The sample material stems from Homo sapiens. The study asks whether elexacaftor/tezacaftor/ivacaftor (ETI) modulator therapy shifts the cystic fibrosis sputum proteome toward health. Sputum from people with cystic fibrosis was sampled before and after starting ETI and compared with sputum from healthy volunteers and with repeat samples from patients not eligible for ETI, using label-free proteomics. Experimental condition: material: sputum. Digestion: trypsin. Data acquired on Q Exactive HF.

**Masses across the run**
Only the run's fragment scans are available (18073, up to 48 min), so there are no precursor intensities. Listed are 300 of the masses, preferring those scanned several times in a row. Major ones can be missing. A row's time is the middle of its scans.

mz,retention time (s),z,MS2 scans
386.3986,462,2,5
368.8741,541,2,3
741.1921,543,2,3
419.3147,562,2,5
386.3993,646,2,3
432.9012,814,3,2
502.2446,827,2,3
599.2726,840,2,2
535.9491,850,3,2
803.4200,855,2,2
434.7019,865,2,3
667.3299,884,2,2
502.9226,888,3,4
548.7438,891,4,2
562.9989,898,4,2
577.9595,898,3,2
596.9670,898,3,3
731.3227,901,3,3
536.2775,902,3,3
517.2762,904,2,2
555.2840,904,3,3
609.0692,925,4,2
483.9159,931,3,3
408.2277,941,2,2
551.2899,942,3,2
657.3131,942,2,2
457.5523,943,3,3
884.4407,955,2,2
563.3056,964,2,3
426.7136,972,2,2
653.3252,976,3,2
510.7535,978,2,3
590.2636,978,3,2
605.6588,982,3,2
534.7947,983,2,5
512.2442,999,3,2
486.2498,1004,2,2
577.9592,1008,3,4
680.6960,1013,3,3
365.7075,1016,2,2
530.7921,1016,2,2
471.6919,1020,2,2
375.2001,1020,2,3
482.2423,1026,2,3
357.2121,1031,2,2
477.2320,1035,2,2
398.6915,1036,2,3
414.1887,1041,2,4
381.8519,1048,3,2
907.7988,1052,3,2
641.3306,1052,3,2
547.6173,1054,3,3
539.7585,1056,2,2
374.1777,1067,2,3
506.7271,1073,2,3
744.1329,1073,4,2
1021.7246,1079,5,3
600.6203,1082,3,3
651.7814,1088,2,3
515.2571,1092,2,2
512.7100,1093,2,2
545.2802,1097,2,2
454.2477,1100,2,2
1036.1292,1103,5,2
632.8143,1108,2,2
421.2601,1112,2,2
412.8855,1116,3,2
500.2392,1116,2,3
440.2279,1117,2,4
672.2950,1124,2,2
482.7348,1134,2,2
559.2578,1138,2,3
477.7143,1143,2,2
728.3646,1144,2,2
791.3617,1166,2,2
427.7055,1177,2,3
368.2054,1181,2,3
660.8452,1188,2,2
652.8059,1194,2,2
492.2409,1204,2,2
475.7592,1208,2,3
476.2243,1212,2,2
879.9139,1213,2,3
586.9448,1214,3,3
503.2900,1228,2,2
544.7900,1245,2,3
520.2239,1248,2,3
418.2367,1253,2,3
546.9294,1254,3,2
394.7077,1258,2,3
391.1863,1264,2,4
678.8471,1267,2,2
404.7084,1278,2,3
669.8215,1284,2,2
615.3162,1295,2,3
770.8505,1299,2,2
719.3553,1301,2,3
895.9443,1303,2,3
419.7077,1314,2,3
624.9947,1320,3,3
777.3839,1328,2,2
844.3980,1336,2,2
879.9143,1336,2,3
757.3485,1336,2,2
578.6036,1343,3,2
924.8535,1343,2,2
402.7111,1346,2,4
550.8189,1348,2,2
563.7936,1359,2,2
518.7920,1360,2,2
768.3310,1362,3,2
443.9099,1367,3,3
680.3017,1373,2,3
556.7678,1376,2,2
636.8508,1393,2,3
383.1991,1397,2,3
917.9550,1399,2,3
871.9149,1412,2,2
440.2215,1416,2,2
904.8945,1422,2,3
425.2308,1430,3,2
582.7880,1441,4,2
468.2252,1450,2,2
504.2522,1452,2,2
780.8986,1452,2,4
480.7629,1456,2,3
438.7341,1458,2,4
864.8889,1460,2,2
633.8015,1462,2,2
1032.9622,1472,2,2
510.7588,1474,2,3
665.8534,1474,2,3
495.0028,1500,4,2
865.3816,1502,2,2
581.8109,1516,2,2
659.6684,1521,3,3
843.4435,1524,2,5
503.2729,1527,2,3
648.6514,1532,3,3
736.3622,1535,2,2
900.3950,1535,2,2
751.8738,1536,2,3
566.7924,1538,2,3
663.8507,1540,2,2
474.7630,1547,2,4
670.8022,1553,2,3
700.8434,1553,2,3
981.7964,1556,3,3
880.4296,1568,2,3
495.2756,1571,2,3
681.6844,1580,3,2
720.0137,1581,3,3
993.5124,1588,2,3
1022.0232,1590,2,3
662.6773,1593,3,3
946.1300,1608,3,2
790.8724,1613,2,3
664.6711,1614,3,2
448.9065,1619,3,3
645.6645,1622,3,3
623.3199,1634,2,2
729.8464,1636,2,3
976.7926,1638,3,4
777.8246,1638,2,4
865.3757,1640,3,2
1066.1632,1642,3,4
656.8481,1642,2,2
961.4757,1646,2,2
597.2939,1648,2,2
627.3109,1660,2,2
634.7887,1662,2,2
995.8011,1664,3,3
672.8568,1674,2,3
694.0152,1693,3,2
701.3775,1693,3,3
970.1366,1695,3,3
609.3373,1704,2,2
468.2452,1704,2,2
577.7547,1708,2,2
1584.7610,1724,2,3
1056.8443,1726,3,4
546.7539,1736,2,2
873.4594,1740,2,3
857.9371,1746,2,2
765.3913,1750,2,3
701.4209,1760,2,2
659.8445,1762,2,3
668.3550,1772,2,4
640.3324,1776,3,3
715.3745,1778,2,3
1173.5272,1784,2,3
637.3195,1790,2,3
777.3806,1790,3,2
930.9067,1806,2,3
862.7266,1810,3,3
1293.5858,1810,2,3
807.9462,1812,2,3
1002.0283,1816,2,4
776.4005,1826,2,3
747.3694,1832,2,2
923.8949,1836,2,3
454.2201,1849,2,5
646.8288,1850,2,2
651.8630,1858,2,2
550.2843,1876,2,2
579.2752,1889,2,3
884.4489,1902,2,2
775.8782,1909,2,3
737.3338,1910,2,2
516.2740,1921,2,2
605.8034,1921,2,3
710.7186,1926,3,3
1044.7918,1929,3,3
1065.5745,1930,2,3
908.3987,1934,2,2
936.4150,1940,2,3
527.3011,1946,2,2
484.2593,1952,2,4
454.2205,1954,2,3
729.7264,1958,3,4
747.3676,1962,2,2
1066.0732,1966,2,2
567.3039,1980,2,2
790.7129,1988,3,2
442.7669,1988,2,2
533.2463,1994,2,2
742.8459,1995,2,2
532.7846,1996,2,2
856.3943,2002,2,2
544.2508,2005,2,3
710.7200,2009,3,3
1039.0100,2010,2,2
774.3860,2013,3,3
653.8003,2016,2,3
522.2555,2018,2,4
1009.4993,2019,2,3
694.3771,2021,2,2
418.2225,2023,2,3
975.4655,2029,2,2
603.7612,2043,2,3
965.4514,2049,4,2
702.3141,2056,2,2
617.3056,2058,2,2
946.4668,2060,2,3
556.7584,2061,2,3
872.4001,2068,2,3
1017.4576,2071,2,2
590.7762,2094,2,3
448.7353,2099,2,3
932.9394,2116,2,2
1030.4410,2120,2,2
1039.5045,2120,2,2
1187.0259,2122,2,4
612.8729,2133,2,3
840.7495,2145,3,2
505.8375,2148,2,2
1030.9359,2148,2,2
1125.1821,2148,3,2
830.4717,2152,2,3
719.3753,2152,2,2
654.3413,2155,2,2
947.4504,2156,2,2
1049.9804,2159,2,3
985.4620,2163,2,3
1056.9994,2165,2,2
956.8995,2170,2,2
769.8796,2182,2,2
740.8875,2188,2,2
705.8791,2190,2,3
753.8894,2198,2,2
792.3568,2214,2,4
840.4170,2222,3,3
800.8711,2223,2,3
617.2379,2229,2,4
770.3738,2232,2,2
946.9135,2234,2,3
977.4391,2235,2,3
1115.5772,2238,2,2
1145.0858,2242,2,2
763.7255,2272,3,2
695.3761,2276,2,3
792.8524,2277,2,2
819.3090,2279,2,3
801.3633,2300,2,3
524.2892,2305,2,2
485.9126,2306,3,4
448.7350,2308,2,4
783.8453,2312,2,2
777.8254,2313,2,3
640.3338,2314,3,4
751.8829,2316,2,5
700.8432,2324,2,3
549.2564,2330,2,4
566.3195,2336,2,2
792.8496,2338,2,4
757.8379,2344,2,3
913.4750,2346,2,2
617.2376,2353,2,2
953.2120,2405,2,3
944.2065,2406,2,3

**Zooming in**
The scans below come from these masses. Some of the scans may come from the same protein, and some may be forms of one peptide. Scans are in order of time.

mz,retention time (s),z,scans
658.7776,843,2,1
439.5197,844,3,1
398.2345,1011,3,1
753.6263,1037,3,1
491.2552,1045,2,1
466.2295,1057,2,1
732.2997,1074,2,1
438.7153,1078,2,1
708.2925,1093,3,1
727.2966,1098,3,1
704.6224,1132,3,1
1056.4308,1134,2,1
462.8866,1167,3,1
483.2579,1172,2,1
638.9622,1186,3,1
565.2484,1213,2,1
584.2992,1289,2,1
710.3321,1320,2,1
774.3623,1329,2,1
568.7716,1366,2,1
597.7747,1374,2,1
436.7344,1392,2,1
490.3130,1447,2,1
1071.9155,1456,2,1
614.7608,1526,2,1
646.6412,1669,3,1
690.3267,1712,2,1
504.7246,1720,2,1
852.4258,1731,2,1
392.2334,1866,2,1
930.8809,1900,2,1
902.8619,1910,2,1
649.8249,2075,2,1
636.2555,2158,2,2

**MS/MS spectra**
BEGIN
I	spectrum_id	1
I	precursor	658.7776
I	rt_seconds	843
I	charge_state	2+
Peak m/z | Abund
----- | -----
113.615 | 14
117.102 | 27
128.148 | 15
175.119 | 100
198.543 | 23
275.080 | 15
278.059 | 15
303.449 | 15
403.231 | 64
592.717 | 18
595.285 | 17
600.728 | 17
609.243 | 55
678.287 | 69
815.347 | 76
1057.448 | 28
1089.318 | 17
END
Annotated peaks: [(175.119, "y_1"), (403.231, "y_3"), (678.287, "y_5"), (815.347, "y_6"), (1057.448, "y_8"), (609.243, "y_9++"), (600.728, "y_9-NH3++"), (275.080, "internal-C(cam)N")]
Leading candidate: VC(cam)NQHC(cam)DIDR (firm)

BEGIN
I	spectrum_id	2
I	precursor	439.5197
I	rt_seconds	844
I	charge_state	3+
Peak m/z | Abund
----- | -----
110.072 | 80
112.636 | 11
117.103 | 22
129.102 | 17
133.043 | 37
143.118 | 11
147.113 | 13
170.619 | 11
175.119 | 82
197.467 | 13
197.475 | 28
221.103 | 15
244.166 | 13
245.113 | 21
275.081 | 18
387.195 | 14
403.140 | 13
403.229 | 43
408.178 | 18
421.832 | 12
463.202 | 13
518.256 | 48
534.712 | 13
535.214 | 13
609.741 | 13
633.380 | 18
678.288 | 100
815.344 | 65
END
The same neutral mass as scan 1, at another charge and at about the same time. Recurring here: scan 1's y_1, y_3, y_5 and y_6.
Annotated peaks: [(175.119, "y_1"), (403.229, "y_3"), (518.256, "y_4"), (678.288, "y_5"), (815.344, "y_6"), (408.178, "y_6++"), (463.202, "y_7-H2O++"), (275.081, "internal-C(cam)N"), (403.140, "internal-C(cam)NQ"), (110.072, "Imm-H"), (133.043, "Imm-C(cam)")]
Leading candidate: VC(cam)NQHC(cam)DIDR (firm)

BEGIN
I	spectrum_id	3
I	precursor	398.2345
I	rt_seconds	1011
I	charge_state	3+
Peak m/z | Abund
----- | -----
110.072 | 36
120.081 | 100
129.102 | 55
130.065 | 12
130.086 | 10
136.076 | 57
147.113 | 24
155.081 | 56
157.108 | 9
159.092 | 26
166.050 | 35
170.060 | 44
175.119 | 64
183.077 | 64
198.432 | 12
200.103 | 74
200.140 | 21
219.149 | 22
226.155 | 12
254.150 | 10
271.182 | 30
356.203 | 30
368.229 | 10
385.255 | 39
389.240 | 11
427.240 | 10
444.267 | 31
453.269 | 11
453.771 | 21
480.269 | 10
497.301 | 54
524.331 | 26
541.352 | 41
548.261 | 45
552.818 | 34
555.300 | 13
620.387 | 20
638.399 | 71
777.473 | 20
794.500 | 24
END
Annotated peaks: [(175.119, "y_1"), (385.255, "y_3"), (541.352, "y_5"), (638.399, "y_6"), (356.203, "b_3"), (427.240, "b_4"), (555.300, "b_5"), (157.108, "y_1-H2O"), (368.229, "y_3-NH3"), (254.150, "internal-PGV")]
Leading candidate: RAQAQPGVPLR (firm)

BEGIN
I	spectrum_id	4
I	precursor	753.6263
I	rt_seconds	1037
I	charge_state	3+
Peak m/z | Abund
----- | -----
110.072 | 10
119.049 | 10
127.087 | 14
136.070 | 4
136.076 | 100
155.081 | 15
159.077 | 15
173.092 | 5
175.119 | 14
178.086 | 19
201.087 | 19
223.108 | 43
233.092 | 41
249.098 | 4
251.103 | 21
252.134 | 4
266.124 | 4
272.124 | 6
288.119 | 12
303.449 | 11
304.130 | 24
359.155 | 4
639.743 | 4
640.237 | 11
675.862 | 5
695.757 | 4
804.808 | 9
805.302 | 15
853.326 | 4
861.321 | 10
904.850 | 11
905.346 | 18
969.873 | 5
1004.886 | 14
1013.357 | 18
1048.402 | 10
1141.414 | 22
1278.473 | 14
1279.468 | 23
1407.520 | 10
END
Annotated peaks: [(175.119, "y_1"), (853.326, "y_6"), (1013.357, "y_7"), (1141.414, "y_8"), (1278.473, "y_9"), (639.743, "y_9++"), (1407.520, "y_10"), (805.302, "y_12++"), (904.850, "y_14++"), (1004.886, "y_16++"), (1048.402, "y_17++"), (251.103, "b_2"), (288.119, "y_4-NH3++"), (695.757, "y_10-NH3++"), (233.092, "b_2-H2O"), (304.130, "b_3-H2O"), (223.108, "a_2"), (159.077, "internal-SA"), (173.092, "internal-AE-CO"), (201.087, "internal-AE"), (266.124, "internal-HQ"), (272.124, "internal-AEA"), (359.155, "internal-SAEA"), (110.072, "Imm-H"), (136.076, "Imm-Y"), (905.346, "y_14++ M+1")]
Leading candidate: YSAEAQAMQ(deam)HQC(cam)TC(cam)C(cam)QER (fair); else YSAEAQ(deam)AMQHQC(cam)TC(cam)C(cam)QER (speculative)
The doubt is over which residue is modified.

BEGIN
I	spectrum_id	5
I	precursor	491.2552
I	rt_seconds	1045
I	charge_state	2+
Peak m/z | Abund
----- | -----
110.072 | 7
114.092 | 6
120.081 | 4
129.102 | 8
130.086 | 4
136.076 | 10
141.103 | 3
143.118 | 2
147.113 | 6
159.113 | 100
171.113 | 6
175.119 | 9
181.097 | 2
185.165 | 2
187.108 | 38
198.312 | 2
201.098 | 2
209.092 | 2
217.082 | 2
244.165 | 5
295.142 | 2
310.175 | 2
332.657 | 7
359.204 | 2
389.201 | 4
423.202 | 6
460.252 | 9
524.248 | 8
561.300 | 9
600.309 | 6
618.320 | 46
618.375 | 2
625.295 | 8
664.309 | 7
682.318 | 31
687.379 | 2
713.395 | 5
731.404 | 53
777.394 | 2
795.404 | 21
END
Annotated peaks: [(175.119, "y_1"), (423.202, "y_3"), (524.248, "y_4"), (625.295, "y_5"), (682.318, "y_6"), (795.404, "y_7"), (187.108, "b_2"), (359.204, "y_3-CH4SO"), (460.252, "y_4-CH4SO"), (561.300, "y_5-CH4SO"), (618.320, "y_6-CH4SO"), (664.309, "y_6-H2O"), (332.657, "y_6-H2O++"), (731.404, "y_7-CH4SO"), (777.394, "y_7-H2O"), (389.201, "y_7-H2O++"), (159.113, "a_2"), (143.118, "internal-LG-CO"), (171.113, "internal-LG")]
Leading candidate: SVLGTTTM(ox)R (firm)

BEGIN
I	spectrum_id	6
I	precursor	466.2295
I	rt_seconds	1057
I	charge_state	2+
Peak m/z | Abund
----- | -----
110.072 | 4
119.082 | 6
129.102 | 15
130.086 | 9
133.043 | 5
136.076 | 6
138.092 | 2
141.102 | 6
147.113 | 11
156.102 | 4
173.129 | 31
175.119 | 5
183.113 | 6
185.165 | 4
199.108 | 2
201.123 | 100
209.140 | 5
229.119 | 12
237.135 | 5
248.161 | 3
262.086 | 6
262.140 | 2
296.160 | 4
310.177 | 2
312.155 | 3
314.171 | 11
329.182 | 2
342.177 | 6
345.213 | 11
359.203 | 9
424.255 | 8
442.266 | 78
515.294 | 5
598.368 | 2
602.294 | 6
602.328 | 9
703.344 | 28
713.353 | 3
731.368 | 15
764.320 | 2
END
Annotated peaks: [(147.113, "y_1"), (248.161, "y_2"), (345.213, "y_3"), (442.266, "y_4"), (602.294, "y_5"), (703.344, "y_6"), (229.119, "b_2"), (129.102, "y_1-H2O"), (130.086, "y_1-NH3"), (424.255, "y_4-H2O"), (312.155, "b_3-H2O"), (201.123, "a_2"), (199.108, "internal-PT"), (262.086, "internal-TC(cam)"), (296.160, "internal-PPT"), (133.043, "Imm-C(cam)")]
Leading candidate: DLTC(cam)PPTK (firm)

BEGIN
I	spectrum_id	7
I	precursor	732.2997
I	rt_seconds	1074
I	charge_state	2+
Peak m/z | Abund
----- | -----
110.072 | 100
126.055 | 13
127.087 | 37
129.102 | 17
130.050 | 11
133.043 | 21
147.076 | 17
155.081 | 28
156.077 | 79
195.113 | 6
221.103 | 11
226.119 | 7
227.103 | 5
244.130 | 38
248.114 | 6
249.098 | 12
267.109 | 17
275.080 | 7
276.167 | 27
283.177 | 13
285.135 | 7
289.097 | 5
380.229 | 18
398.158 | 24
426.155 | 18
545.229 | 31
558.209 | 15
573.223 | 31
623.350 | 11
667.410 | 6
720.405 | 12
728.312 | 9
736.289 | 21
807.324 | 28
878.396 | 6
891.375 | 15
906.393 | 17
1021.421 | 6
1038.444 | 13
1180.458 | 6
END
Annotated peaks: [(156.077, "y_1"), (558.209, "y_4"), (728.312, "y_6"), (891.375, "y_7"), (1038.444, "y_8"), (289.097, "b_3"), (426.155, "b_4"), (573.223, "b_5"), (736.289, "b_6"), (807.324, "b_7"), (906.393, "b_8"), (1180.458, "b_10"), (267.109, "y_2-NH3"), (1021.421, "y_8-NH3"), (398.158, "a_4"), (545.229, "a_5"), (878.396, "a_8"), (275.080, "internal-C(cam)N"), (285.135, "internal-HF"), (110.072, "Imm-H"), (133.043, "Imm-C(cam)")]
Leading candidate: AGC(cam)HFYAVC(cam)NQH (firm)

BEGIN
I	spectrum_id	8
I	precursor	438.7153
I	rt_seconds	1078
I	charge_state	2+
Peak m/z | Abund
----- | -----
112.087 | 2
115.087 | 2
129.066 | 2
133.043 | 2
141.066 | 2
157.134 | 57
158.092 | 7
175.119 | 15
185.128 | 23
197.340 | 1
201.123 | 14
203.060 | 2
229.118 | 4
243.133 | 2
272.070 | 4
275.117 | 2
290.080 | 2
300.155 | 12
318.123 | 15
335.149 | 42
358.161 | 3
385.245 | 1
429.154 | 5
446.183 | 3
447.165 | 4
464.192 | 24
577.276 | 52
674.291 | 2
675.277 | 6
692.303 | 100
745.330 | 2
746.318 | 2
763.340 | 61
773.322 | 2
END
Annotated peaks: [(175.119, "y_1"), (335.149, "y_2"), (464.192, "y_3"), (577.276, "y_4"), (692.303, "y_5"), (763.340, "y_6"), (185.128, "b_2"), (300.155, "b_3"), (158.092, "y_1-NH3"), (318.123, "y_2-NH3"), (446.183, "y_3-H2O"), (447.165, "y_3-NH3"), (674.291, "y_5-H2O"), (675.277, "y_5-NH3"), (745.330, "y_6-H2O"), (746.318, "y_6-NH3"), (157.134, "a_2"), (201.123, "internal-DI-CO"), (229.118, "internal-DI"), (243.133, "internal-IE"), (272.070, "internal-EC(cam)-H2O"), (290.080, "internal-EC(cam)"), (358.161, "internal-DIE"), (112.087, "Imm-R-NH3"), (133.043, "Imm-C(cam)")]
Leading candidate: LADIEC(cam)R (firm)

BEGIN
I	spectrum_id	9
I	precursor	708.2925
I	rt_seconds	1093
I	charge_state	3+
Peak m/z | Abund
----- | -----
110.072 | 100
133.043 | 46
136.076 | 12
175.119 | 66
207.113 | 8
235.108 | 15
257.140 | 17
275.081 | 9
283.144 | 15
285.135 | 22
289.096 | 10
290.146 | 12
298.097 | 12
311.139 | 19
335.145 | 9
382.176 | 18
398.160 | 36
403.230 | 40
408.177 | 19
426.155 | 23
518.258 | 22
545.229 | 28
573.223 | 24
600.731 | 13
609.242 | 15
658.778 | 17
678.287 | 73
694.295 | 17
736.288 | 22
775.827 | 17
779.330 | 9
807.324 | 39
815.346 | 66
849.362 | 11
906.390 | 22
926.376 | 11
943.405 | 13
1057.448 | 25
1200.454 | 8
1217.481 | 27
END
Relative to scan 7, this peptide measures about 659.27 Da heavier. Shared peaks include that scan's b_3, b_4, b_5, b_6, b_7 and b_8. Moved by the same mass: scan 7's y_1 to 815.346 (y_6 here), y_4 to 1217.481 (y_9 here).
Annotated peaks: [(175.119, "y_1"), (290.146, "y_2"), (403.230, "y_3"), (518.258, "y_4"), (678.287, "y_5"), (815.346, "y_6"), (408.177, "y_6++"), (943.405, "y_7"), (1057.448, "y_8"), (1217.481, "y_9"), (609.242, "y_9++"), (658.778, "y_10++"), (694.295, "y_11++"), (775.827, "y_12++"), (849.362, "y_13++"), (289.096, "b_3"), (426.155, "b_4"), (573.223, "b_5"), (736.288, "b_6"), (807.324, "b_7"), (906.390, "b_8"), (926.376, "y_7-NH3"), (1200.454, "y_9-NH3"), (600.731, "y_9-NH3++"), (398.160, "a_4"), (545.229, "a_5"), (779.330, "a_7"), (207.113, "internal-YA-CO"), (235.108, "internal-YA"), (257.140, "internal-HF-CO"), (275.081, "internal-C(cam)N"), (283.144, "internal-FY-CO"), (285.135, "internal-HF"), (298.097, "internal-C(cam)H"), (311.139, "internal-FY"), (382.176, "internal-FYA"), (110.072, "Imm-H"), (133.043, "Imm-C(cam)"), (136.076, "Imm-Y")]
Leading candidate: AGC(cam)HFYAVC(cam)NQHC(cam)DIDR (firm)

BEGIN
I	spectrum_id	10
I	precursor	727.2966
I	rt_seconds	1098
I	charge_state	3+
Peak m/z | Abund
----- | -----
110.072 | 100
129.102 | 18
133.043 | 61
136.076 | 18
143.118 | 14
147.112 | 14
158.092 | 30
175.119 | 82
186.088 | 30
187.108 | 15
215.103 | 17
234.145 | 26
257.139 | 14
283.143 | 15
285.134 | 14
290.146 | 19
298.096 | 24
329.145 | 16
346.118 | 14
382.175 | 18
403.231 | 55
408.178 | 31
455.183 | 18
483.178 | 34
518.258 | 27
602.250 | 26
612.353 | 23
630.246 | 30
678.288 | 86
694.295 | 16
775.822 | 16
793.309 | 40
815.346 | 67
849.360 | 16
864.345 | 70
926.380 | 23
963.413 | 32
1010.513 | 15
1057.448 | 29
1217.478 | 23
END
Compared with scan 9, the neutral mass is about 57.01 Da heavier. Recurring here: scan 9's y_5, y_6, y_6++, y_8, y_9, y_11++, y_12++ and y_13++. Shifted by that mass: that scan's b_3 to 346.118, b_4 to 483.178, b_5 to 630.246, b_6 to 793.309, b_7 to 864.345.
Annotated peaks: [(175.119, "y_1"), (290.146, "y_2"), (403.231, "y_3"), (518.258, "y_4"), (678.288, "y_5"), (815.346, "y_6"), (408.178, "y_6++"), (1057.448, "y_8"), (1217.478, "y_9"), (694.295, "y_11++"), (775.822, "y_12++"), (849.360, "y_13++"), (186.088, "b_2"), (346.118, "b_3"), (483.178, "b_4"), (630.246, "b_5"), (793.309, "b_6"), (864.345, "b_7"), (963.413, "b_8"), (926.380, "y_7-NH3"), (158.092, "a_2"), (455.183, "a_4"), (602.250, "a_5"), (257.139, "internal-HF-CO"), (285.134, "internal-HF"), (298.096, "internal-C(cam)H"), (382.175, "internal-FYA"), (110.072, "Imm-H"), (133.043, "Imm-C(cam)"), (136.076, "Imm-Y")]
Leading candidate: (cam)-AGC(cam)HFYAVC(cam)NQHC(cam)DIDR (fair)

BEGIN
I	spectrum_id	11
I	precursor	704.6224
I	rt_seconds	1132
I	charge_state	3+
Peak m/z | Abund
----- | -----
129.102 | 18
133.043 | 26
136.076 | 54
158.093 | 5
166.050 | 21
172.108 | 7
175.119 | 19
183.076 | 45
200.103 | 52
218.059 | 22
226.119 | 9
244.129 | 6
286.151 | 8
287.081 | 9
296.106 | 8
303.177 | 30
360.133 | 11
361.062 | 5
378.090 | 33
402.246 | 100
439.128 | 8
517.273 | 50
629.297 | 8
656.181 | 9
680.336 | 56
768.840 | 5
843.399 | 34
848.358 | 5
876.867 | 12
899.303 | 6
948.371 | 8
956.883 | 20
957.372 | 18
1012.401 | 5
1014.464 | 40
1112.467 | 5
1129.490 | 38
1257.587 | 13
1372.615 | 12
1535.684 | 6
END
Annotated peaks: [(175.119, "y_1"), (303.177, "y_3"), (402.246, "y_4"), (517.273, "y_5"), (680.336, "y_6"), (843.399, "y_7"), (1014.464, "y_9"), (1129.490, "y_10"), (1257.587, "y_11"), (629.297, "y_11++"), (1372.615, "y_12"), (1535.684, "y_13"), (848.358, "y_14++"), (876.867, "y_15++"), (956.883, "y_16++"), (200.103, "b_2"), (360.133, "b_3"), (158.093, "y_1-NH3"), (286.151, "y_3-NH3"), (1112.467, "y_10-NH3"), (948.371, "y_16-NH3++"), (1012.401, "y_17-NH3++"), (183.076, "b_2-NH3"), (172.108, "a_2"), (218.059, "internal-C(cam)G"), (244.129, "internal-DK"), (378.090, "internal-C(cam)GC(cam)"), (439.128, "internal-C(cam)YD"), (133.043, "Imm-C(cam)"), (136.076, "Imm-Y")]
Leading candidate: AQC(cam)GC(cam)YDKDGNYYDVGAR (firm)

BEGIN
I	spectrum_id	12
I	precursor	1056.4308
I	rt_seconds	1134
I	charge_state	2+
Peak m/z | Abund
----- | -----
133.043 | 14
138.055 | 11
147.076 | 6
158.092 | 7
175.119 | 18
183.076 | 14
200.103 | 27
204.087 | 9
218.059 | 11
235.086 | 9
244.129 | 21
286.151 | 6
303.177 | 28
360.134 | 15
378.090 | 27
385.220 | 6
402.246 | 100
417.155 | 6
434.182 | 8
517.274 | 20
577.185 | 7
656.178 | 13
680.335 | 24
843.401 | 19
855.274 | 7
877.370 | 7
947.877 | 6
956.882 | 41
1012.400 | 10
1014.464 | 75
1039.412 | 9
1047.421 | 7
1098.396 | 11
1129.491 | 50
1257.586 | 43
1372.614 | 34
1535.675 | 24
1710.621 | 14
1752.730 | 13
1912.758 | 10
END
The same neutral mass as scan 11, in a different charge state and at about the same time. Recurring here: scan 11's y_6, y_7, y_9, y_10, y_11, y_12, y_13 and y_16++.
Annotated peaks: [(175.119, "y_1"), (303.177, "y_3"), (402.246, "y_4"), (517.274, "y_5"), (680.335, "y_6"), (843.401, "y_7"), (1014.464, "y_9"), (1129.491, "y_10"), (1257.586, "y_11"), (1372.614, "y_12"), (1535.675, "y_13"), (1752.730, "y_15"), (1912.758, "y_16"), (956.882, "y_16++"), (200.103, "b_2"), (360.134, "b_3"), (417.155, "b_4"), (577.185, "b_5"), (855.274, "b_7"), (1098.396, "b_9"), (1710.621, "b_14"), (158.092, "y_1-NH3"), (286.151, "y_3-NH3"), (385.220, "y_4-NH3"), (947.877, "y_16-H2O++"), (1012.400, "y_17-NH3++"), (183.076, "b_2-NH3"), (1047.421, "precursor-H2O++"), (218.059, "internal-C(cam)G"), (244.129, "internal-DK"), (378.090, "internal-C(cam)GC(cam)"), (133.043, "Imm-C(cam)")]
Leading candidate: AQC(cam)GC(cam)YDKDGNYYDVGAR (firm)

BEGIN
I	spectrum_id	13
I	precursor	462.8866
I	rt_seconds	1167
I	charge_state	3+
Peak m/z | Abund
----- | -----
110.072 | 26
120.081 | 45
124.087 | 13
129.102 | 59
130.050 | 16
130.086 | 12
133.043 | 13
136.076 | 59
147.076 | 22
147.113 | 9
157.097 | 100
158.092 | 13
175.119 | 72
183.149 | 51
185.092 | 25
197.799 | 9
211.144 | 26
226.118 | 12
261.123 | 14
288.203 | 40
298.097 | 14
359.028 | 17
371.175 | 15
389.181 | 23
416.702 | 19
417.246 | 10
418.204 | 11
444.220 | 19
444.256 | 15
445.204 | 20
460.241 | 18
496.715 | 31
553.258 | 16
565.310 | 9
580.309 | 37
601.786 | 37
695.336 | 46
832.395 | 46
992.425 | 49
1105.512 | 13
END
Annotated peaks: [(175.119, "y_1"), (288.203, "y_2"), (417.246, "y_3"), (580.309, "y_4"), (695.336, "y_5"), (832.395, "y_6"), (416.702, "y_6++"), (992.425, "y_7"), (496.715, "y_7++"), (1105.512, "y_8"), (553.258, "y_8++"), (601.786, "y_9++"), (185.092, "b_2"), (158.092, "y_1-NH3"), (157.097, "a_2"), (183.149, "internal-PL-CO"), (211.144, "internal-PL"), (298.097, "internal-C(cam)H"), (371.175, "internal-PLC(cam)"), (110.072, "Imm-H"), (133.043, "Imm-C(cam)"), (136.076, "Imm-Y")]
Leading candidate: SPPLC(cam)HDYELR (firm)

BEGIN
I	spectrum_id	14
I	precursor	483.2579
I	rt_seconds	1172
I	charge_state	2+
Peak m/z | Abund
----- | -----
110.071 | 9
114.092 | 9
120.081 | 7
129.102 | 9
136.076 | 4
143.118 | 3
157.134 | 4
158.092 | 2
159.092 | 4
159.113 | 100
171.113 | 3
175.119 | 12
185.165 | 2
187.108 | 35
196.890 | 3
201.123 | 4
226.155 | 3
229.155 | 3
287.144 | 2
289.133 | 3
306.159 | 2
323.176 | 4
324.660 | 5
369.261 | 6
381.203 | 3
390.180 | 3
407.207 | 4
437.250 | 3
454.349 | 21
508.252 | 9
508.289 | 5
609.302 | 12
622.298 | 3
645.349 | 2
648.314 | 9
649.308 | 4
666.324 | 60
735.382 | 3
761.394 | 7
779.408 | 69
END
Compared with scan 5, the neutral mass is about 15.99 Da lighter. Recurring here: that scan's b_2 and y_1. Shifted by that mass: scan 5's y_3 to 407.207, y_4 to 508.252, y_5 to 609.302, y_6 to 666.324, y_7 to 779.408.
Annotated peaks: [(175.119, "y_1"), (306.159, "y_2"), (407.207, "y_3"), (508.252, "y_4"), (609.302, "y_5"), (666.324, "y_6"), (779.408, "y_7"), (187.108, "b_2"), (158.092, "y_1-NH3"), (289.133, "y_2-NH3"), (390.180, "y_3-NH3"), (648.314, "y_6-H2O"), (324.660, "y_6-H2O++"), (761.394, "y_7-H2O"), (381.203, "y_7-H2O++"), (159.113, "a_2"), (143.118, "internal-LG-CO"), (171.113, "internal-LG")]
Leading candidate: SVLGTTTMR (firm)

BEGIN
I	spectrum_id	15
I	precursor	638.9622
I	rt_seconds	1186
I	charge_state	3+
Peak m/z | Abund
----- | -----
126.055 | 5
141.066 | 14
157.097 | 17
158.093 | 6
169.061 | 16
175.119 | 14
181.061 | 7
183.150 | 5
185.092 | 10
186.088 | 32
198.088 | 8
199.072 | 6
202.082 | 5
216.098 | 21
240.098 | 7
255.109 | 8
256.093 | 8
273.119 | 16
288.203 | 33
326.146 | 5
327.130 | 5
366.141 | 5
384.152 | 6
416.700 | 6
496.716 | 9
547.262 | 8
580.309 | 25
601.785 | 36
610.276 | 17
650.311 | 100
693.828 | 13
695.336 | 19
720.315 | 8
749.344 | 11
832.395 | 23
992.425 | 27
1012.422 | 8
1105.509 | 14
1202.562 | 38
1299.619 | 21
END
Compared with scan 13, the neutral mass is about 528.23 Da heavier. The peaks in common include that scan's y_4, y_5, y_6, y_6++, y_7, y_7++, y_8 and y_9++.
Annotated peaks: [(175.119, "y_1"), (288.203, "y_2"), (580.309, "y_4"), (695.336, "y_5"), (832.395, "y_6"), (416.700, "y_6++"), (992.425, "y_7"), (496.716, "y_7++"), (1105.509, "y_8"), (1202.562, "y_9"), (601.785, "y_9++"), (1299.619, "y_10"), (650.311, "y_10++"), (693.828, "y_11++"), (186.088, "b_2"), (273.119, "b_3"), (749.344, "y_12-NH3++"), (169.061, "b_2-NH3"), (255.109, "b_3-H2O"), (256.093, "b_3-NH3"), (384.152, "b_4-NH3"), (158.093, "a_2"), (157.097, "internal-SP-CO"), (185.092, "internal-SP"), (198.088, "internal-SQ-H2O"), (202.082, "internal-NS"), (216.098, "internal-SQ"), (720.315, "internal-PPLC(cam)HD")]
Leading candidate: ANSQQSPPLC(cam)HDYELR (firm)

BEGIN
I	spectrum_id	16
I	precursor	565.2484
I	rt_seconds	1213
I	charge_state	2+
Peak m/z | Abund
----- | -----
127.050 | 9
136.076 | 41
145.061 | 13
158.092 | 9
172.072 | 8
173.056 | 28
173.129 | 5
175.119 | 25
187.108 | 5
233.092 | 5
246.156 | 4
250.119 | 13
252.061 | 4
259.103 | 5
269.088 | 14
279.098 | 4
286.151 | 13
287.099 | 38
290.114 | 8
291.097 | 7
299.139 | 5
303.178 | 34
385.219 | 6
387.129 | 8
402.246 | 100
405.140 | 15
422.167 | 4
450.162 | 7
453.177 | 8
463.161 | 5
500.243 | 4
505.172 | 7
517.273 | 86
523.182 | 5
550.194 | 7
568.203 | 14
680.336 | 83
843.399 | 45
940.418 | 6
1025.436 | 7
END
Compared with scan 11, the neutral mass is about 982.36 Da lighter. The peaks in common include that scan's y_1, y_3, y_4, y_5, y_6 and y_7.
Annotated peaks: [(175.119, "y_1"), (246.156, "y_2"), (303.178, "y_3"), (402.246, "y_4"), (517.273, "y_5"), (680.336, "y_6"), (843.399, "y_7"), (173.056, "b_2"), (287.099, "b_3"), (450.162, "b_4"), (158.092, "y_1-NH3"), (286.151, "y_3-NH3"), (385.219, "y_4-NH3"), (500.243, "y_5-NH3"), (940.418, "y_8-NH3"), (269.088, "b_3-H2O"), (145.061, "a_2"), (259.103, "a_3"), (422.167, "a_4"), (172.072, "internal-GN"), (279.098, "internal-YD"), (136.076, "Imm-Y")]
Leading candidate: DGNYYDVGAR (firm)

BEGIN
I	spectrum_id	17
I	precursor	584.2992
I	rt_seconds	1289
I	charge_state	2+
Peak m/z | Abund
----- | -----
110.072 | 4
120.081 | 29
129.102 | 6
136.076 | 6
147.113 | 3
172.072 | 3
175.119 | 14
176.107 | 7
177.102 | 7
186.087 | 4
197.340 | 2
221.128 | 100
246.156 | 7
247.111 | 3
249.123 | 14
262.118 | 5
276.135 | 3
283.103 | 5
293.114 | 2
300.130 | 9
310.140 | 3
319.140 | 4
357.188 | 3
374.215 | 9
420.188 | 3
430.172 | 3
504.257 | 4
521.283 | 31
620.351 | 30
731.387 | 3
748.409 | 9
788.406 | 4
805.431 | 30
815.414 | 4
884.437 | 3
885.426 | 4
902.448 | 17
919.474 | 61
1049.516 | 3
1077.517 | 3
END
Annotated peaks: [(175.119, "y_1"), (246.156, "y_2"), (374.215, "y_3"), (521.283, "y_4"), (620.351, "y_5"), (748.409, "y_6"), (805.431, "y_7"), (919.474, "y_8"), (249.123, "b_2"), (420.188, "b_4"), (357.188, "y_3-NH3"), (504.257, "y_4-NH3"), (731.387, "y_6-NH3"), (788.406, "y_7-NH3"), (902.448, "y_8-NH3"), (1049.516, "y_9-NH3"), (221.128, "a_2"), (172.072, "internal-NG"), (186.087, "internal-GQ"), (262.118, "internal-FN"), (276.135, "internal-FQ"), (300.130, "internal-NGQ"), (319.140, "internal-FNG"), (120.081, "Imm-F")]
Leading candidate: TFNGQVFQAR (firm)

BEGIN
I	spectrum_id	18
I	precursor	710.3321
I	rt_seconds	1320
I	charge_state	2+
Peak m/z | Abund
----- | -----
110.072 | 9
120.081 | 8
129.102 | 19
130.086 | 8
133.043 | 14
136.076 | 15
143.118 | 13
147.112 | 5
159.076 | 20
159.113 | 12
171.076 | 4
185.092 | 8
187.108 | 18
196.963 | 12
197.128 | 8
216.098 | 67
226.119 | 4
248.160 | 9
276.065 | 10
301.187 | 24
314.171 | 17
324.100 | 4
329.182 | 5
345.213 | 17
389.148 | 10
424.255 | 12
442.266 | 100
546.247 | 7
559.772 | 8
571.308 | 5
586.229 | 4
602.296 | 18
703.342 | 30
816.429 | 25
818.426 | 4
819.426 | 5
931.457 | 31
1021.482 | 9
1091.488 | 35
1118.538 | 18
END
Relative to scan 6, the neutral mass is about 488.21 Da heavier. The peaks in common include scan 6's y_1, y_2, y_3, y_4, y_5 and y_6.
Annotated peaks: [(147.112, "y_1"), (248.160, "y_2"), (345.213, "y_3"), (442.266, "y_4"), (602.296, "y_5"), (703.342, "y_6"), (816.429, "y_7"), (931.457, "y_8"), (1091.488, "y_9"), (546.247, "y_9++"), (159.076, "b_2"), (216.098, "b_3"), (329.182, "b_4"), (129.102, "y_1-H2O"), (130.086, "y_1-NH3"), (424.255, "y_4-H2O"), (586.229, "b_6-H2O"), (301.187, "a_4"), (276.065, "internal-C(cam)D"), (389.148, "internal-LC(cam)D"), (133.043, "Imm-C(cam)")]
Leading candidate: TGGLC(cam)DLTC(cam)PPTK (firm)

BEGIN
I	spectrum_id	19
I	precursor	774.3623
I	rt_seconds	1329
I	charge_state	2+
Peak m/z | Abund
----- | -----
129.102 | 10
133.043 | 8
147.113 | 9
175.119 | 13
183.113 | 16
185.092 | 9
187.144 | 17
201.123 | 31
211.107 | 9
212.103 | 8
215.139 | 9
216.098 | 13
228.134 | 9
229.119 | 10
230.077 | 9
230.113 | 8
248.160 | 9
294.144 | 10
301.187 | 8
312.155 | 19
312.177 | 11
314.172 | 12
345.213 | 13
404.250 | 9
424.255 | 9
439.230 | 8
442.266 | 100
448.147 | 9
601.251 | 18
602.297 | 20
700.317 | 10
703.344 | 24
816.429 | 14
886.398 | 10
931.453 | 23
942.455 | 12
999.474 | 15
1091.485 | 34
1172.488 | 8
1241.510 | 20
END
Against scan 18, this peptide measures about 128.06 Da heavier. The peaks in common include that scan's y_2, y_3, y_4, y_5, y_6, y_7, y_8 and y_9.
Annotated peaks: [(147.113, "y_1"), (248.160, "y_2"), (345.213, "y_3"), (442.266, "y_4"), (602.297, "y_5"), (703.344, "y_6"), (816.429, "y_7"), (931.453, "y_8"), (1091.485, "y_9"), (230.113, "b_3"), (129.102, "y_1-H2O"), (424.255, "y_4-H2O"), (212.103, "b_3-H2O"), (439.230, "b_6-H2O"), (187.144, "internal-LT-CO"), (201.123, "internal-DL-CO"), (215.139, "internal-LT"), (216.098, "internal-TGG"), (228.134, "internal-GGL"), (229.119, "internal-DL"), (133.043, "Imm-C(cam)")]
Leading candidate: GATGGLC(cam)DLTC(cam)PPTK (firm)

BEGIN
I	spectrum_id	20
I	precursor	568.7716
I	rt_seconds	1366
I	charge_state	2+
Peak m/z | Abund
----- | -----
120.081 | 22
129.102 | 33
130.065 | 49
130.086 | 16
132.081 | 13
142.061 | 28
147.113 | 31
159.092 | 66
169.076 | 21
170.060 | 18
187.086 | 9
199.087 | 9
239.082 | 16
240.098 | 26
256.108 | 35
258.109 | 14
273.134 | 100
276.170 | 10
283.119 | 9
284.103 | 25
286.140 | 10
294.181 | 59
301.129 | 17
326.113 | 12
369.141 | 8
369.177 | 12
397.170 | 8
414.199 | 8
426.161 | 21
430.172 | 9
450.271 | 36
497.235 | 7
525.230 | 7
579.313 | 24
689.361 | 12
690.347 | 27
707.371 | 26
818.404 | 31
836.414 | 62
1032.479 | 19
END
Annotated peaks: [(147.113, "y_1"), (294.181, "y_2"), (450.271, "y_4"), (579.313, "y_5"), (707.371, "y_6"), (836.414, "y_7"), (301.129, "b_2"), (430.172, "b_3"), (129.102, "y_1-H2O"), (130.086, "y_1-NH3"), (276.170, "y_2-H2O"), (689.361, "y_6-H2O"), (690.347, "y_6-NH3"), (818.404, "y_7-H2O"), (283.119, "b_2-H2O"), (284.103, "b_2-NH3"), (273.134, "a_2"), (240.098, "internal-EQ-H2O"), (258.109, "internal-EQ"), (286.140, "internal-EGV"), (414.199, "internal-QEGV"), (120.081, "Imm-F"), (159.092, "Imm-W")]
Leading candidate: NWEQEGVFK (firm)

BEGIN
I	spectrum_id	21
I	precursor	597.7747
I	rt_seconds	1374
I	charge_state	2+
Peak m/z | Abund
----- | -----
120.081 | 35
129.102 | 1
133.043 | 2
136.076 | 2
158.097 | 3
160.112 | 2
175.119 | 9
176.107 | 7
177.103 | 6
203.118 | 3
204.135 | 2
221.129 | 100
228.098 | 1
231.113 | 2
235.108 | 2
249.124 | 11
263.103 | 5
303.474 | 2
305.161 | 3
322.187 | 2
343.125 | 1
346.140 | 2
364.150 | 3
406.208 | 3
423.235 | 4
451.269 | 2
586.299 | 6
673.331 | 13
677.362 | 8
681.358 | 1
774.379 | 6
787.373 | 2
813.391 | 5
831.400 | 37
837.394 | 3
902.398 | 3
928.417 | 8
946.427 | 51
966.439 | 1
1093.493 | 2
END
Annotated peaks: [(175.119, "y_1"), (322.187, "y_2"), (423.235, "y_3"), (586.299, "y_4"), (673.331, "y_5"), (774.379, "y_6"), (831.400, "y_7"), (946.427, "y_8"), (1093.493, "y_9"), (249.124, "b_2"), (364.150, "b_3"), (305.161, "y_2-NH3"), (406.208, "y_3-NH3"), (813.391, "y_7-H2O"), (928.417, "y_8-H2O"), (231.113, "b_2-H2O"), (346.140, "b_3-H2O"), (221.129, "a_2"), (235.108, "internal-FD-CO"), (263.103, "internal-FD"), (120.081, "Imm-F"), (136.076, "Imm-Y")]
Leading candidate: TFDGTSYTFR (firm)

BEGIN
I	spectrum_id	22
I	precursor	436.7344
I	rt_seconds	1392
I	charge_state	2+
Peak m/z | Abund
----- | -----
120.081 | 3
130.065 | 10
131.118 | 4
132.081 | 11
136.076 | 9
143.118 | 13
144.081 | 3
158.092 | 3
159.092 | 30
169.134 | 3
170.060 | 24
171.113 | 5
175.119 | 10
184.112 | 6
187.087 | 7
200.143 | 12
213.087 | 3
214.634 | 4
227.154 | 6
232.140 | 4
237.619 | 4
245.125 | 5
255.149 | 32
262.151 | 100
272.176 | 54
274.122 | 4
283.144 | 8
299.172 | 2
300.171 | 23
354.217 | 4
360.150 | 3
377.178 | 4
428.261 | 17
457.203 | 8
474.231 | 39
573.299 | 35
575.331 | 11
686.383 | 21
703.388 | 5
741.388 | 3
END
Annotated peaks: [(175.119, "y_1"), (262.151, "y_2"), (377.178, "y_3"), (474.231, "y_4"), (237.619, "y_4++"), (573.299, "y_5"), (686.383, "y_6"), (300.171, "b_2"), (158.092, "y_1-NH3"), (245.125, "y_2-NH3"), (360.150, "y_3-NH3"), (457.203, "y_4-NH3"), (272.176, "a_2"), (213.087, "internal-PD"), (159.092, "Imm-W")]
Leading candidate: WLVPDSR (firm)

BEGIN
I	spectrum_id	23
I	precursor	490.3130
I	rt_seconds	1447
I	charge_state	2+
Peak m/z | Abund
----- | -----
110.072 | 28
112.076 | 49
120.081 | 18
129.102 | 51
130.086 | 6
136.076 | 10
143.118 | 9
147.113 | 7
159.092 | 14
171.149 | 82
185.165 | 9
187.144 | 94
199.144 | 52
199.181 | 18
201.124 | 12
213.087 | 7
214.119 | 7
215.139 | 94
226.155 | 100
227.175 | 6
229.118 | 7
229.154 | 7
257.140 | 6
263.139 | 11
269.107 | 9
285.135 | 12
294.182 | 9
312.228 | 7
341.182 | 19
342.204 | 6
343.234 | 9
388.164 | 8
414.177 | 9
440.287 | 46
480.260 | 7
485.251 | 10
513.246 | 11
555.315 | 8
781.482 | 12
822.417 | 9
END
Annotated peaks: [(215.139, "y_2"), (343.234, "y_3"), (440.287, "y_4"), (555.315, "y_5"), (781.482, "y_7"), (199.144, "b_2"), (312.228, "b_3"), (171.149, "a_2"), (341.182, "internal-DPK"), (342.204, "internal-LLD")]
Leading candidate: VVLLDPKPV (firm)

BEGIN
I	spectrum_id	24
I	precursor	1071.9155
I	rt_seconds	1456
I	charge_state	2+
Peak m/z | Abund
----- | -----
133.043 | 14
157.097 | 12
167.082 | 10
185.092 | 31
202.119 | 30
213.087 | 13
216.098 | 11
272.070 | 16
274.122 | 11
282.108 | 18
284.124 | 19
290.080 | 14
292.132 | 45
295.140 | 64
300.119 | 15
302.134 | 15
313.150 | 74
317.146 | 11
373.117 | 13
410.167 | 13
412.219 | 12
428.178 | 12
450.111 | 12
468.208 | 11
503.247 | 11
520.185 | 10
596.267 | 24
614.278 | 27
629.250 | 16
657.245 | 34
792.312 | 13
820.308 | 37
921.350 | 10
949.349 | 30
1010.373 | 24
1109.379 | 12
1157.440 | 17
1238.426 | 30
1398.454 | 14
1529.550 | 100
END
Annotated peaks: [(292.132, "y_2"), (1010.373, "y_7"), (1157.440, "y_8"), (1529.550, "y_11"), (921.350, "y_14++"), (302.134, "b_3"), (614.278, "b_6"), (274.122, "y_2-H2O"), (820.308, "y_12-H2O++"), (284.124, "b_3-H2O"), (468.208, "b_5-H2O"), (596.267, "b_6-H2O"), (282.108, "internal-SDP-H2O"), (295.140, "internal-PSQ-H2O"), (300.119, "internal-SDP"), (313.150, "internal-PSQ"), (373.117, "internal-PC(cam)D"), (428.178, "internal-DPSQ"), (450.111, "internal-C(cam)EC(cam)"), (520.185, "internal-PC(cam)DF"), (657.245, "internal-PC(cam)DFH"), (133.043, "Imm-C(cam)")]
Leading candidate: VSDPSQPC(cam)DFHYEC(cam)EC(cam)I (good)

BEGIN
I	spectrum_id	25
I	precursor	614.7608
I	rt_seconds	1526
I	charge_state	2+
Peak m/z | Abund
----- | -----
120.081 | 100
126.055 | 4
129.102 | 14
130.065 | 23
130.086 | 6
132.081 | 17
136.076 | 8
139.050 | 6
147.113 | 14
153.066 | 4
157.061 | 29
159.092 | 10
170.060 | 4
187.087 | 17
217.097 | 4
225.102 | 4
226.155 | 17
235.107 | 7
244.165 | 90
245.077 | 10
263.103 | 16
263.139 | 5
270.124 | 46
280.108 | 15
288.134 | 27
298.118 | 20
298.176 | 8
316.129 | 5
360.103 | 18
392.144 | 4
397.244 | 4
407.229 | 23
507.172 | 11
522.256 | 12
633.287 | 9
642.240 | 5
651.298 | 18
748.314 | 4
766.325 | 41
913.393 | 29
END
Annotated peaks: [(147.113, "y_1"), (244.165, "y_2"), (407.229, "y_3"), (522.256, "y_4"), (651.298, "y_5"), (766.325, "y_6"), (913.393, "y_7"), (316.129, "b_2"), (129.102, "y_1-H2O"), (130.086, "y_1-NH3"), (226.155, "y_2-H2O"), (633.287, "y_5-H2O"), (748.314, "y_6-H2O"), (298.118, "b_2-H2O"), (288.134, "a_2"), (235.107, "internal-FD-CO"), (245.077, "internal-DE"), (263.103, "internal-FD"), (360.103, "internal-DED"), (392.144, "internal-FDE"), (507.172, "internal-FDED"), (120.081, "Imm-F"), (136.076, "Imm-Y"), (159.092, "Imm-W")]
Leading candidate: EWFDEDYPK (firm)

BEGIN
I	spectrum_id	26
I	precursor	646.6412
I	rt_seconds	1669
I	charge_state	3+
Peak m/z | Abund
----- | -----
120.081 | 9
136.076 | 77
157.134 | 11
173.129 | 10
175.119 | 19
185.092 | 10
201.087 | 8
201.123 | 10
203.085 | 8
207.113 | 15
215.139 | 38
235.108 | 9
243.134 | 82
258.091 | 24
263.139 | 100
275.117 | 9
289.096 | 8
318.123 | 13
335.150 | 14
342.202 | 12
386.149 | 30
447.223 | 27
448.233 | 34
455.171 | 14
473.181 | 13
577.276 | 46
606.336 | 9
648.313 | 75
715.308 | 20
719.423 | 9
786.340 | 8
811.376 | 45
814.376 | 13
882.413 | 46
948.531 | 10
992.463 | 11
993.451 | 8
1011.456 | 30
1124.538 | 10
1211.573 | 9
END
Annotated peaks: [(175.119, "y_1"), (335.150, "y_2"), (448.233, "y_3"), (577.276, "y_4"), (648.313, "y_5"), (811.376, "y_6"), (882.413, "y_7"), (1011.456, "y_8"), (1124.538, "y_9"), (1211.573, "y_10"), (243.134, "b_2"), (342.202, "b_3"), (814.376, "b_7"), (318.123, "y_2-NH3"), (993.451, "y_8-H2O"), (215.139, "a_2"), (173.129, "internal-SL-CO"), (201.087, "internal-EA"), (201.123, "internal-SL"), (207.113, "internal-AY-CO"), (235.108, "internal-AY"), (258.091, "internal-PC(cam)"), (289.096, "internal-C(cam)Q"), (386.149, "internal-PC(cam)Q"), (473.181, "internal-PC(cam)QS"), (715.308, "internal-PC(cam)QSLE"), (136.076, "Imm-Y")]
Leading candidate: LEVPC(cam)QSLEAYAELC(cam)R (firm)

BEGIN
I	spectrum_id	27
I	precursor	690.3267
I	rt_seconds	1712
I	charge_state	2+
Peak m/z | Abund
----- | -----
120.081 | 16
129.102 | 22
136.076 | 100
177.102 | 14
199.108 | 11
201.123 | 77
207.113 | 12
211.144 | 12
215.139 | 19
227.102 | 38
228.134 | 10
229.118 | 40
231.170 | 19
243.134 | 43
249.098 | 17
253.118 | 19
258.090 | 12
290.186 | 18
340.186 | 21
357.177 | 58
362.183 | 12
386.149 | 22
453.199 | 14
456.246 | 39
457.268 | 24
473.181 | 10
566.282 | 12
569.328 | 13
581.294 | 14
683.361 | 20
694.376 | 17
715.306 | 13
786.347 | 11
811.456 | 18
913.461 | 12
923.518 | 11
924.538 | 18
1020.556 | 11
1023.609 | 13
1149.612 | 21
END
Relative to scan 26, the neutral mass is about 558.26 Da lighter. Shared peaks include that scan's b_2. Moved by the same mass: scan 26's y_6 to 253.118 (y_2 here), y_8 to 453.199 (y_4 here), y_9 to 566.282 (y_5 here).
Annotated peaks: [(253.118, "y_2"), (453.199, "y_4"), (566.282, "y_5"), (243.134, "b_2"), (215.139, "a_2"), (386.149, "internal-PC(cam)Q"), (473.181, "internal-PC(cam)QS"), (715.306, "internal-PC(cam)QSLE"), (136.076, "Imm-Y")]
Leading candidate: LEVPC(cam)QSLEAYA (fair)

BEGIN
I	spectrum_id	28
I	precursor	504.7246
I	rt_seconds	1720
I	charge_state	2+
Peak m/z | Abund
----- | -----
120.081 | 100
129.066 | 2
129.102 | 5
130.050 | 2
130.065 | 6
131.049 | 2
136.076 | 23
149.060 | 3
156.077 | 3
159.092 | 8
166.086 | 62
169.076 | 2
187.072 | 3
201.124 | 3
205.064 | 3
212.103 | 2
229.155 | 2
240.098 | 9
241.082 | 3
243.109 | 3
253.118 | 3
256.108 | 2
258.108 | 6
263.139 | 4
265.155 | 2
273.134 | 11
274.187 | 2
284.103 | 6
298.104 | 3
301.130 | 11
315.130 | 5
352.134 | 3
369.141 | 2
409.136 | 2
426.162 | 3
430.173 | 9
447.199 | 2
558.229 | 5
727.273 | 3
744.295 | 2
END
Compared with scan 20, the neutral mass is about 128.09 Da lighter. Recurring here: scan 20's b_2 and b_3. Moved by the same mass: that scan's y_2 to 166.086 (y_1 here).
Annotated peaks: [(166.086, "y_1"), (265.155, "y_2"), (301.130, "b_2"), (430.173, "b_3"), (558.229, "b_4"), (744.295, "b_6"), (284.103, "b_2-NH3"), (727.273, "b_6-NH3"), (273.134, "a_2"), (187.072, "internal-EG"), (240.098, "internal-EQ-H2O"), (258.108, "internal-EQ"), (315.130, "internal-QEG"), (120.081, "Imm-F"), (159.092, "Imm-W")]
Leading candidate: NWEQEGVF (firm)

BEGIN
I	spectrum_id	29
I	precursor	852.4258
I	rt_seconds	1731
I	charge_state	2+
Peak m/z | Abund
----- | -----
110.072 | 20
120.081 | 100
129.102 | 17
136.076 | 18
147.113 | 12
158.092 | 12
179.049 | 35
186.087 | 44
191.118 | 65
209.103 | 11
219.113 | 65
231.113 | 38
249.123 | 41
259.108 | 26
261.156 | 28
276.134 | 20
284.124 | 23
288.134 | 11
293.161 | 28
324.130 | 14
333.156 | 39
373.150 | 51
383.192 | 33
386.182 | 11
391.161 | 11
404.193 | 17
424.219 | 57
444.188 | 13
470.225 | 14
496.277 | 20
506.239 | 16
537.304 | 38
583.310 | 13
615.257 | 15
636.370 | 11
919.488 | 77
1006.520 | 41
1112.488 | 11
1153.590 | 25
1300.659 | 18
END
Annotated peaks: [(147.113, "y_1"), (261.156, "y_2"), (424.219, "y_3"), (537.304, "y_4"), (636.370, "y_5"), (919.488, "y_8"), (1006.520, "y_9"), (1153.590, "y_10"), (1300.659, "y_11"), (219.113, "b_2"), (276.134, "b_3"), (404.193, "b_4"), (129.102, "y_1-H2O"), (386.182, "b_4-H2O"), (191.118, "a_2"), (158.092, "internal-GQ-CO"), (186.087, "internal-GQ"), (284.124, "internal-PGE"), (333.156, "internal-FGQ"), (383.192, "internal-PGEV"), (496.277, "internal-PGEVI"), (120.081, "Imm-F"), (136.076, "Imm-Y")]
Leading candidate: AFGQFFSPGEVIYNK (firm)

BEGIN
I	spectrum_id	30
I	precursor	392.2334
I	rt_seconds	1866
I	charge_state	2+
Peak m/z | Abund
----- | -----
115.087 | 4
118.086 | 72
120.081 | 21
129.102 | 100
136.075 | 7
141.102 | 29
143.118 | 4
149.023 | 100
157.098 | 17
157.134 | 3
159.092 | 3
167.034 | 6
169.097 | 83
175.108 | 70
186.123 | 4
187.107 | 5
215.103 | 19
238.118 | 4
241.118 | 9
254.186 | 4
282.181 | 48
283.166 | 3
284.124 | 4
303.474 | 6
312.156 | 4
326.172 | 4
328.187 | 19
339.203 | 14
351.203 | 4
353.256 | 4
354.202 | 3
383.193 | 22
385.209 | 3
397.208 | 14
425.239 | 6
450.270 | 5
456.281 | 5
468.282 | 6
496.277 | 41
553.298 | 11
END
Annotated peaks: [(118.086, "y_1"), (175.108, "y_2"), (456.281, "y_5"), (215.103, "b_2"), (328.187, "b_3"), (425.239, "b_4"), (496.277, "b_5"), (157.098, "y_2-H2O"), (187.107, "a_2"), (468.282, "a_5"), (282.181, "internal-IPA"), (326.172, "internal-DIP"), (339.203, "internal-PALG"), (397.208, "internal-DIPA")]
Leading candidate: VDIPALGV (firm)

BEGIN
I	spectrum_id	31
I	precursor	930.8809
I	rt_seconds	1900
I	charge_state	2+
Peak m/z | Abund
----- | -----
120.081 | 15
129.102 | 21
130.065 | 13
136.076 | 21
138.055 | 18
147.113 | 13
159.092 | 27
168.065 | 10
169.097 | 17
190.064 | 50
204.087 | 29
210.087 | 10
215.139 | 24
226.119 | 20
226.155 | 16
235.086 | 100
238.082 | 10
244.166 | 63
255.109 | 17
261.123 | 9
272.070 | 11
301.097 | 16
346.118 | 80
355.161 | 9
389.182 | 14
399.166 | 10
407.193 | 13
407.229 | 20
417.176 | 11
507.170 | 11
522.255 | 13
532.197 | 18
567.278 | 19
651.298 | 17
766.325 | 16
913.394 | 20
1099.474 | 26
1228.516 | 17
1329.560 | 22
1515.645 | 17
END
Relative to scan 25, the neutral mass is about 632.24 Da heavier. Recurring here: that scan's y_1, y_2, y_3, y_4, y_5, y_6 and y_7.
Annotated peaks: [(147.113, "y_1"), (244.166, "y_2"), (407.229, "y_3"), (522.255, "y_4"), (651.298, "y_5"), (766.325, "y_6"), (913.394, "y_7"), (1099.474, "y_8"), (1228.516, "y_9"), (1329.560, "y_10"), (1515.645, "y_11"), (346.118, "b_2"), (532.197, "b_3"), (129.102, "y_1-H2O"), (226.155, "y_2-H2O"), (190.064, "a_1"), (261.123, "internal-YP"), (399.166, "internal-WTE-H2O"), (417.176, "internal-WTE"), (507.170, "internal-FDED"), (120.081, "Imm-F"), (136.076, "Imm-Y"), (159.092, "Imm-W")]
Leading candidate: (cam)-C(cam)QWTEWFDEDYPK (fair)

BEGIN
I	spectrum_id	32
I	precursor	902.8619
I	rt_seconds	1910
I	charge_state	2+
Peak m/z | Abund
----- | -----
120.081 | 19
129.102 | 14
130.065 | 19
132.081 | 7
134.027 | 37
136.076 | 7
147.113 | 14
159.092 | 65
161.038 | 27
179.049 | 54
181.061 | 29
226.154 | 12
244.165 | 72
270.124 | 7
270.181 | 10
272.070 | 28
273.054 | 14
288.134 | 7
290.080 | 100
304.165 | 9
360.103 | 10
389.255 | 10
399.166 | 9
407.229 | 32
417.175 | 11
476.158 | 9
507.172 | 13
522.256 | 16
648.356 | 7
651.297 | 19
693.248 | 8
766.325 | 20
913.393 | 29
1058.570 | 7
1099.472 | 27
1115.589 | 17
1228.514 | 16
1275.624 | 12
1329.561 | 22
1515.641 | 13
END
Compared with scan 25, this peptide measures about 576.20 Da heavier. The peaks in common include scan 25's y_1, y_2, y_3, y_4, y_5, y_6 and y_7.
Annotated peaks: [(147.113, "y_1"), (244.165, "y_2"), (407.229, "y_3"), (522.256, "y_4"), (651.297, "y_5"), (766.325, "y_6"), (913.393, "y_7"), (1099.472, "y_8"), (1228.514, "y_9"), (1329.561, "y_10"), (1515.641, "y_11"), (290.080, "b_2"), (476.158, "b_3"), (129.102, "y_1-H2O"), (226.154, "y_2-H2O"), (272.070, "b_2-H2O"), (273.054, "b_2-NH3"), (270.124, "internal-WT-H2O"), (288.134, "internal-WT"), (360.103, "internal-DED"), (399.166, "internal-Q(deam)WT-H2O"), (417.175, "internal-Q(deam)WT"), (507.172, "internal-FDED"), (120.081, "Imm-F"), (136.076, "Imm-Y"), (159.092, "Imm-W")]
Leading candidate: C(cam)Q(deam)WTEWFDEDYPK (firm)

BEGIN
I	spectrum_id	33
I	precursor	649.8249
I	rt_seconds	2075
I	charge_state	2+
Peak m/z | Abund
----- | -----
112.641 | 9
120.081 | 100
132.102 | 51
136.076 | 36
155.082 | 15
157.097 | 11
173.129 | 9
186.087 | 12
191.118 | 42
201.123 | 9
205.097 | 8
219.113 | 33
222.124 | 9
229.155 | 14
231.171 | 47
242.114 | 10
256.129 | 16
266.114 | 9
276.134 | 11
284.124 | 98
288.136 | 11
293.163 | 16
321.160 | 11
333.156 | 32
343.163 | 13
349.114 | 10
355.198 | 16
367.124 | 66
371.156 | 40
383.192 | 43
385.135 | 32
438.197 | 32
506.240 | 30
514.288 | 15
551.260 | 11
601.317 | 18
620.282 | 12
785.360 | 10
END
Against scan 29, the neutral mass is about 405.20 Da lighter. The peaks in common include scan 29's b_2 and b_3. Moved by the same mass: scan 29's y_4 to 132.102 (y_1 here), y_5 to 231.171 (y_2 here), y_8 to 514.288 (y_5 here), y_9 to 601.317 (y_6 here).
Annotated peaks: [(132.102, "y_1"), (231.171, "y_2"), (514.288, "y_5"), (601.317, "y_6"), (219.113, "b_2"), (276.134, "b_3"), (551.260, "b_5"), (785.360, "b_7"), (191.118, "a_2"), (242.114, "internal-SPG"), (266.114, "internal-PGE-H2O"), (284.124, "internal-PGE"), (333.156, "internal-FGQ"), (371.156, "internal-SPGE"), (383.192, "internal-PGEV"), (120.081, "Imm-F")]
Leading candidate: AFGQFFSPGEVI (firm)

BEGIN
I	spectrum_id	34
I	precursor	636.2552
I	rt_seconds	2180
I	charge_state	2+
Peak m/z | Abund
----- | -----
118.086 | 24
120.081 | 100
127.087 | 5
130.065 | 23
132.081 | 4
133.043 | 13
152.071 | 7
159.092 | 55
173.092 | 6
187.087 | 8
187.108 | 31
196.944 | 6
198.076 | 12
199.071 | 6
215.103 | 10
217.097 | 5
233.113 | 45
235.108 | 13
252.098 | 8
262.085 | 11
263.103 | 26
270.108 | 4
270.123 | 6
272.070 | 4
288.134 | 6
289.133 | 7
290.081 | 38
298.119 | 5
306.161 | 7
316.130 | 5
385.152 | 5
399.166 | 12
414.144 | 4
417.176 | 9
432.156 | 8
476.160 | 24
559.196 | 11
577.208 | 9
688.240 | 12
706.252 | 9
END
Annotated peaks: [(118.086, "y_1"), (233.113, "y_2"), (290.081, "b_2"), (476.160, "b_3"), (577.208, "b_4"), (706.252, "b_5"), (215.103, "y_2-H2O"), (272.070, "b_2-H2O"), (559.196, "b_4-H2O"), (688.240, "b_5-H2O"), (133.043, "a_1"), (262.085, "a_2"), (235.108, "internal-FD-CO"), (263.103, "internal-FD"), (270.123, "internal-WT-H2O"), (288.134, "internal-WT"), (298.119, "internal-EW-H2O"), (316.130, "internal-EW"), (399.166, "internal-EWT-H2O"), (417.176, "internal-EWT"), (120.081, "Imm-F"), (159.092, "Imm-W")]
Leading candidate: C(cam)EWTEWFDV (firm)

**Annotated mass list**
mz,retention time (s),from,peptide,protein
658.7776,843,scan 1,VC(cam)NQHC(cam)DIDR,MUC5B
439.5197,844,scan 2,VC(cam)NQHC(cam)DIDR,MUC5B
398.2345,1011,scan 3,RAQAQPGVPLR,MUC5B
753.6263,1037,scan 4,YSAEAQAMQ(deam)HQC(cam)TC(cam)C(cam)QER (site uncertain),MUC5B
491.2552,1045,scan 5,SVLGTTTM(ox)R,MUC5B
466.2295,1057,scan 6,DLTC(cam)PPTK,MUC5B
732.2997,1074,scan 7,AGC(cam)HFYAVC(cam)NQH,MUC5B
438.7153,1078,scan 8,LADIEC(cam)R,MUC5B
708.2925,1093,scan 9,AGC(cam)HFYAVC(cam)NQHC(cam)DIDR,MUC5B
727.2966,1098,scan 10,(cam)-AGC(cam)HFYAVC(cam)NQHC(cam)DIDR (uncertain),"MUC5B, if the peptide is right"
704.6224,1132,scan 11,AQC(cam)GC(cam)YDKDGNYYDVGAR,MUC5B
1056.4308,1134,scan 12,AQC(cam)GC(cam)YDKDGNYYDVGAR,MUC5B
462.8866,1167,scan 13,SPPLC(cam)HDYELR,MUC5B
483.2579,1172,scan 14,SVLGTTTMR,MUC5B
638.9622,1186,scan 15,ANSQQSPPLC(cam)HDYELR,MUC5B
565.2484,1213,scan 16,DGNYYDVGAR,MUC5B
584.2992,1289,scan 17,TFNGQVFQAR,MUC5B
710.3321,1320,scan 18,TGGLC(cam)DLTC(cam)PPTK,MUC5B
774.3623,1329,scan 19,GATGGLC(cam)DLTC(cam)PPTK,MUC5B
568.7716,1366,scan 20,NWEQEGVFK,MUC5B
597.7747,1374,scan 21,TFDGTSYTFR,MUC5B
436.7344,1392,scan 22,WLVPDSR,MUC5B
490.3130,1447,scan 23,VVLLDPKPV,MUC5B
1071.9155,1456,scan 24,VSDPSQPC(cam)DFHYEC(cam)EC(cam)I,MUC5B
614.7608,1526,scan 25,EWFDEDYPK,MUC5B
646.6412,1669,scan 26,LEVPC(cam)QSLEAYAELC(cam)R,MUC5B
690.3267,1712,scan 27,LEVPC(cam)QSLEAYA (uncertain),"MUC5B, if the peptide is right"
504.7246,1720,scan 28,NWEQEGVF,MUC5B
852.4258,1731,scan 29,AFGQFFSPGEVIYNK,MUC5B
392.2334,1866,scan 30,VDIPALGV,MUC5B
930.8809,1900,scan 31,(cam)-C(cam)QWTEWFDEDYPK (uncertain),"MUC5B, if the peptide is right"
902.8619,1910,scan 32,C(cam)Q(deam)WTEWFDEDYPK,MUC5B
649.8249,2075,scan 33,AFGQFFSPGEVI,MUC5B
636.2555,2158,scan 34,C(cam)EWTEWFDV,MUC5B

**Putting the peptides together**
- Scans 1, 2, 3, 4, 5, 6, 7, 8, 9, 11, 12, 13, 14, 15, 16, 17, 18, 19, 20, 21, 22, 23, 24, 25, 26, 28, 29, 30, 32, 33 and 34: 28 peptides of Mucin-5B (MUC5B, Q9HC84). These scans cover residues 1216-1233, 1375-1381, 1408-1423, 1507-1519, 1578-1586, 1788-1796, 2361-2371, 4947-4961, 4965-4981, 5036-5044, 5058-5074, 5085-5094, 5179-5195, 5198-5207, 5250-5256, 5324-5339, 5349-5363 and 5691-5708 of its 5762 residues. Scans 10, 27 and 31 may belong here too.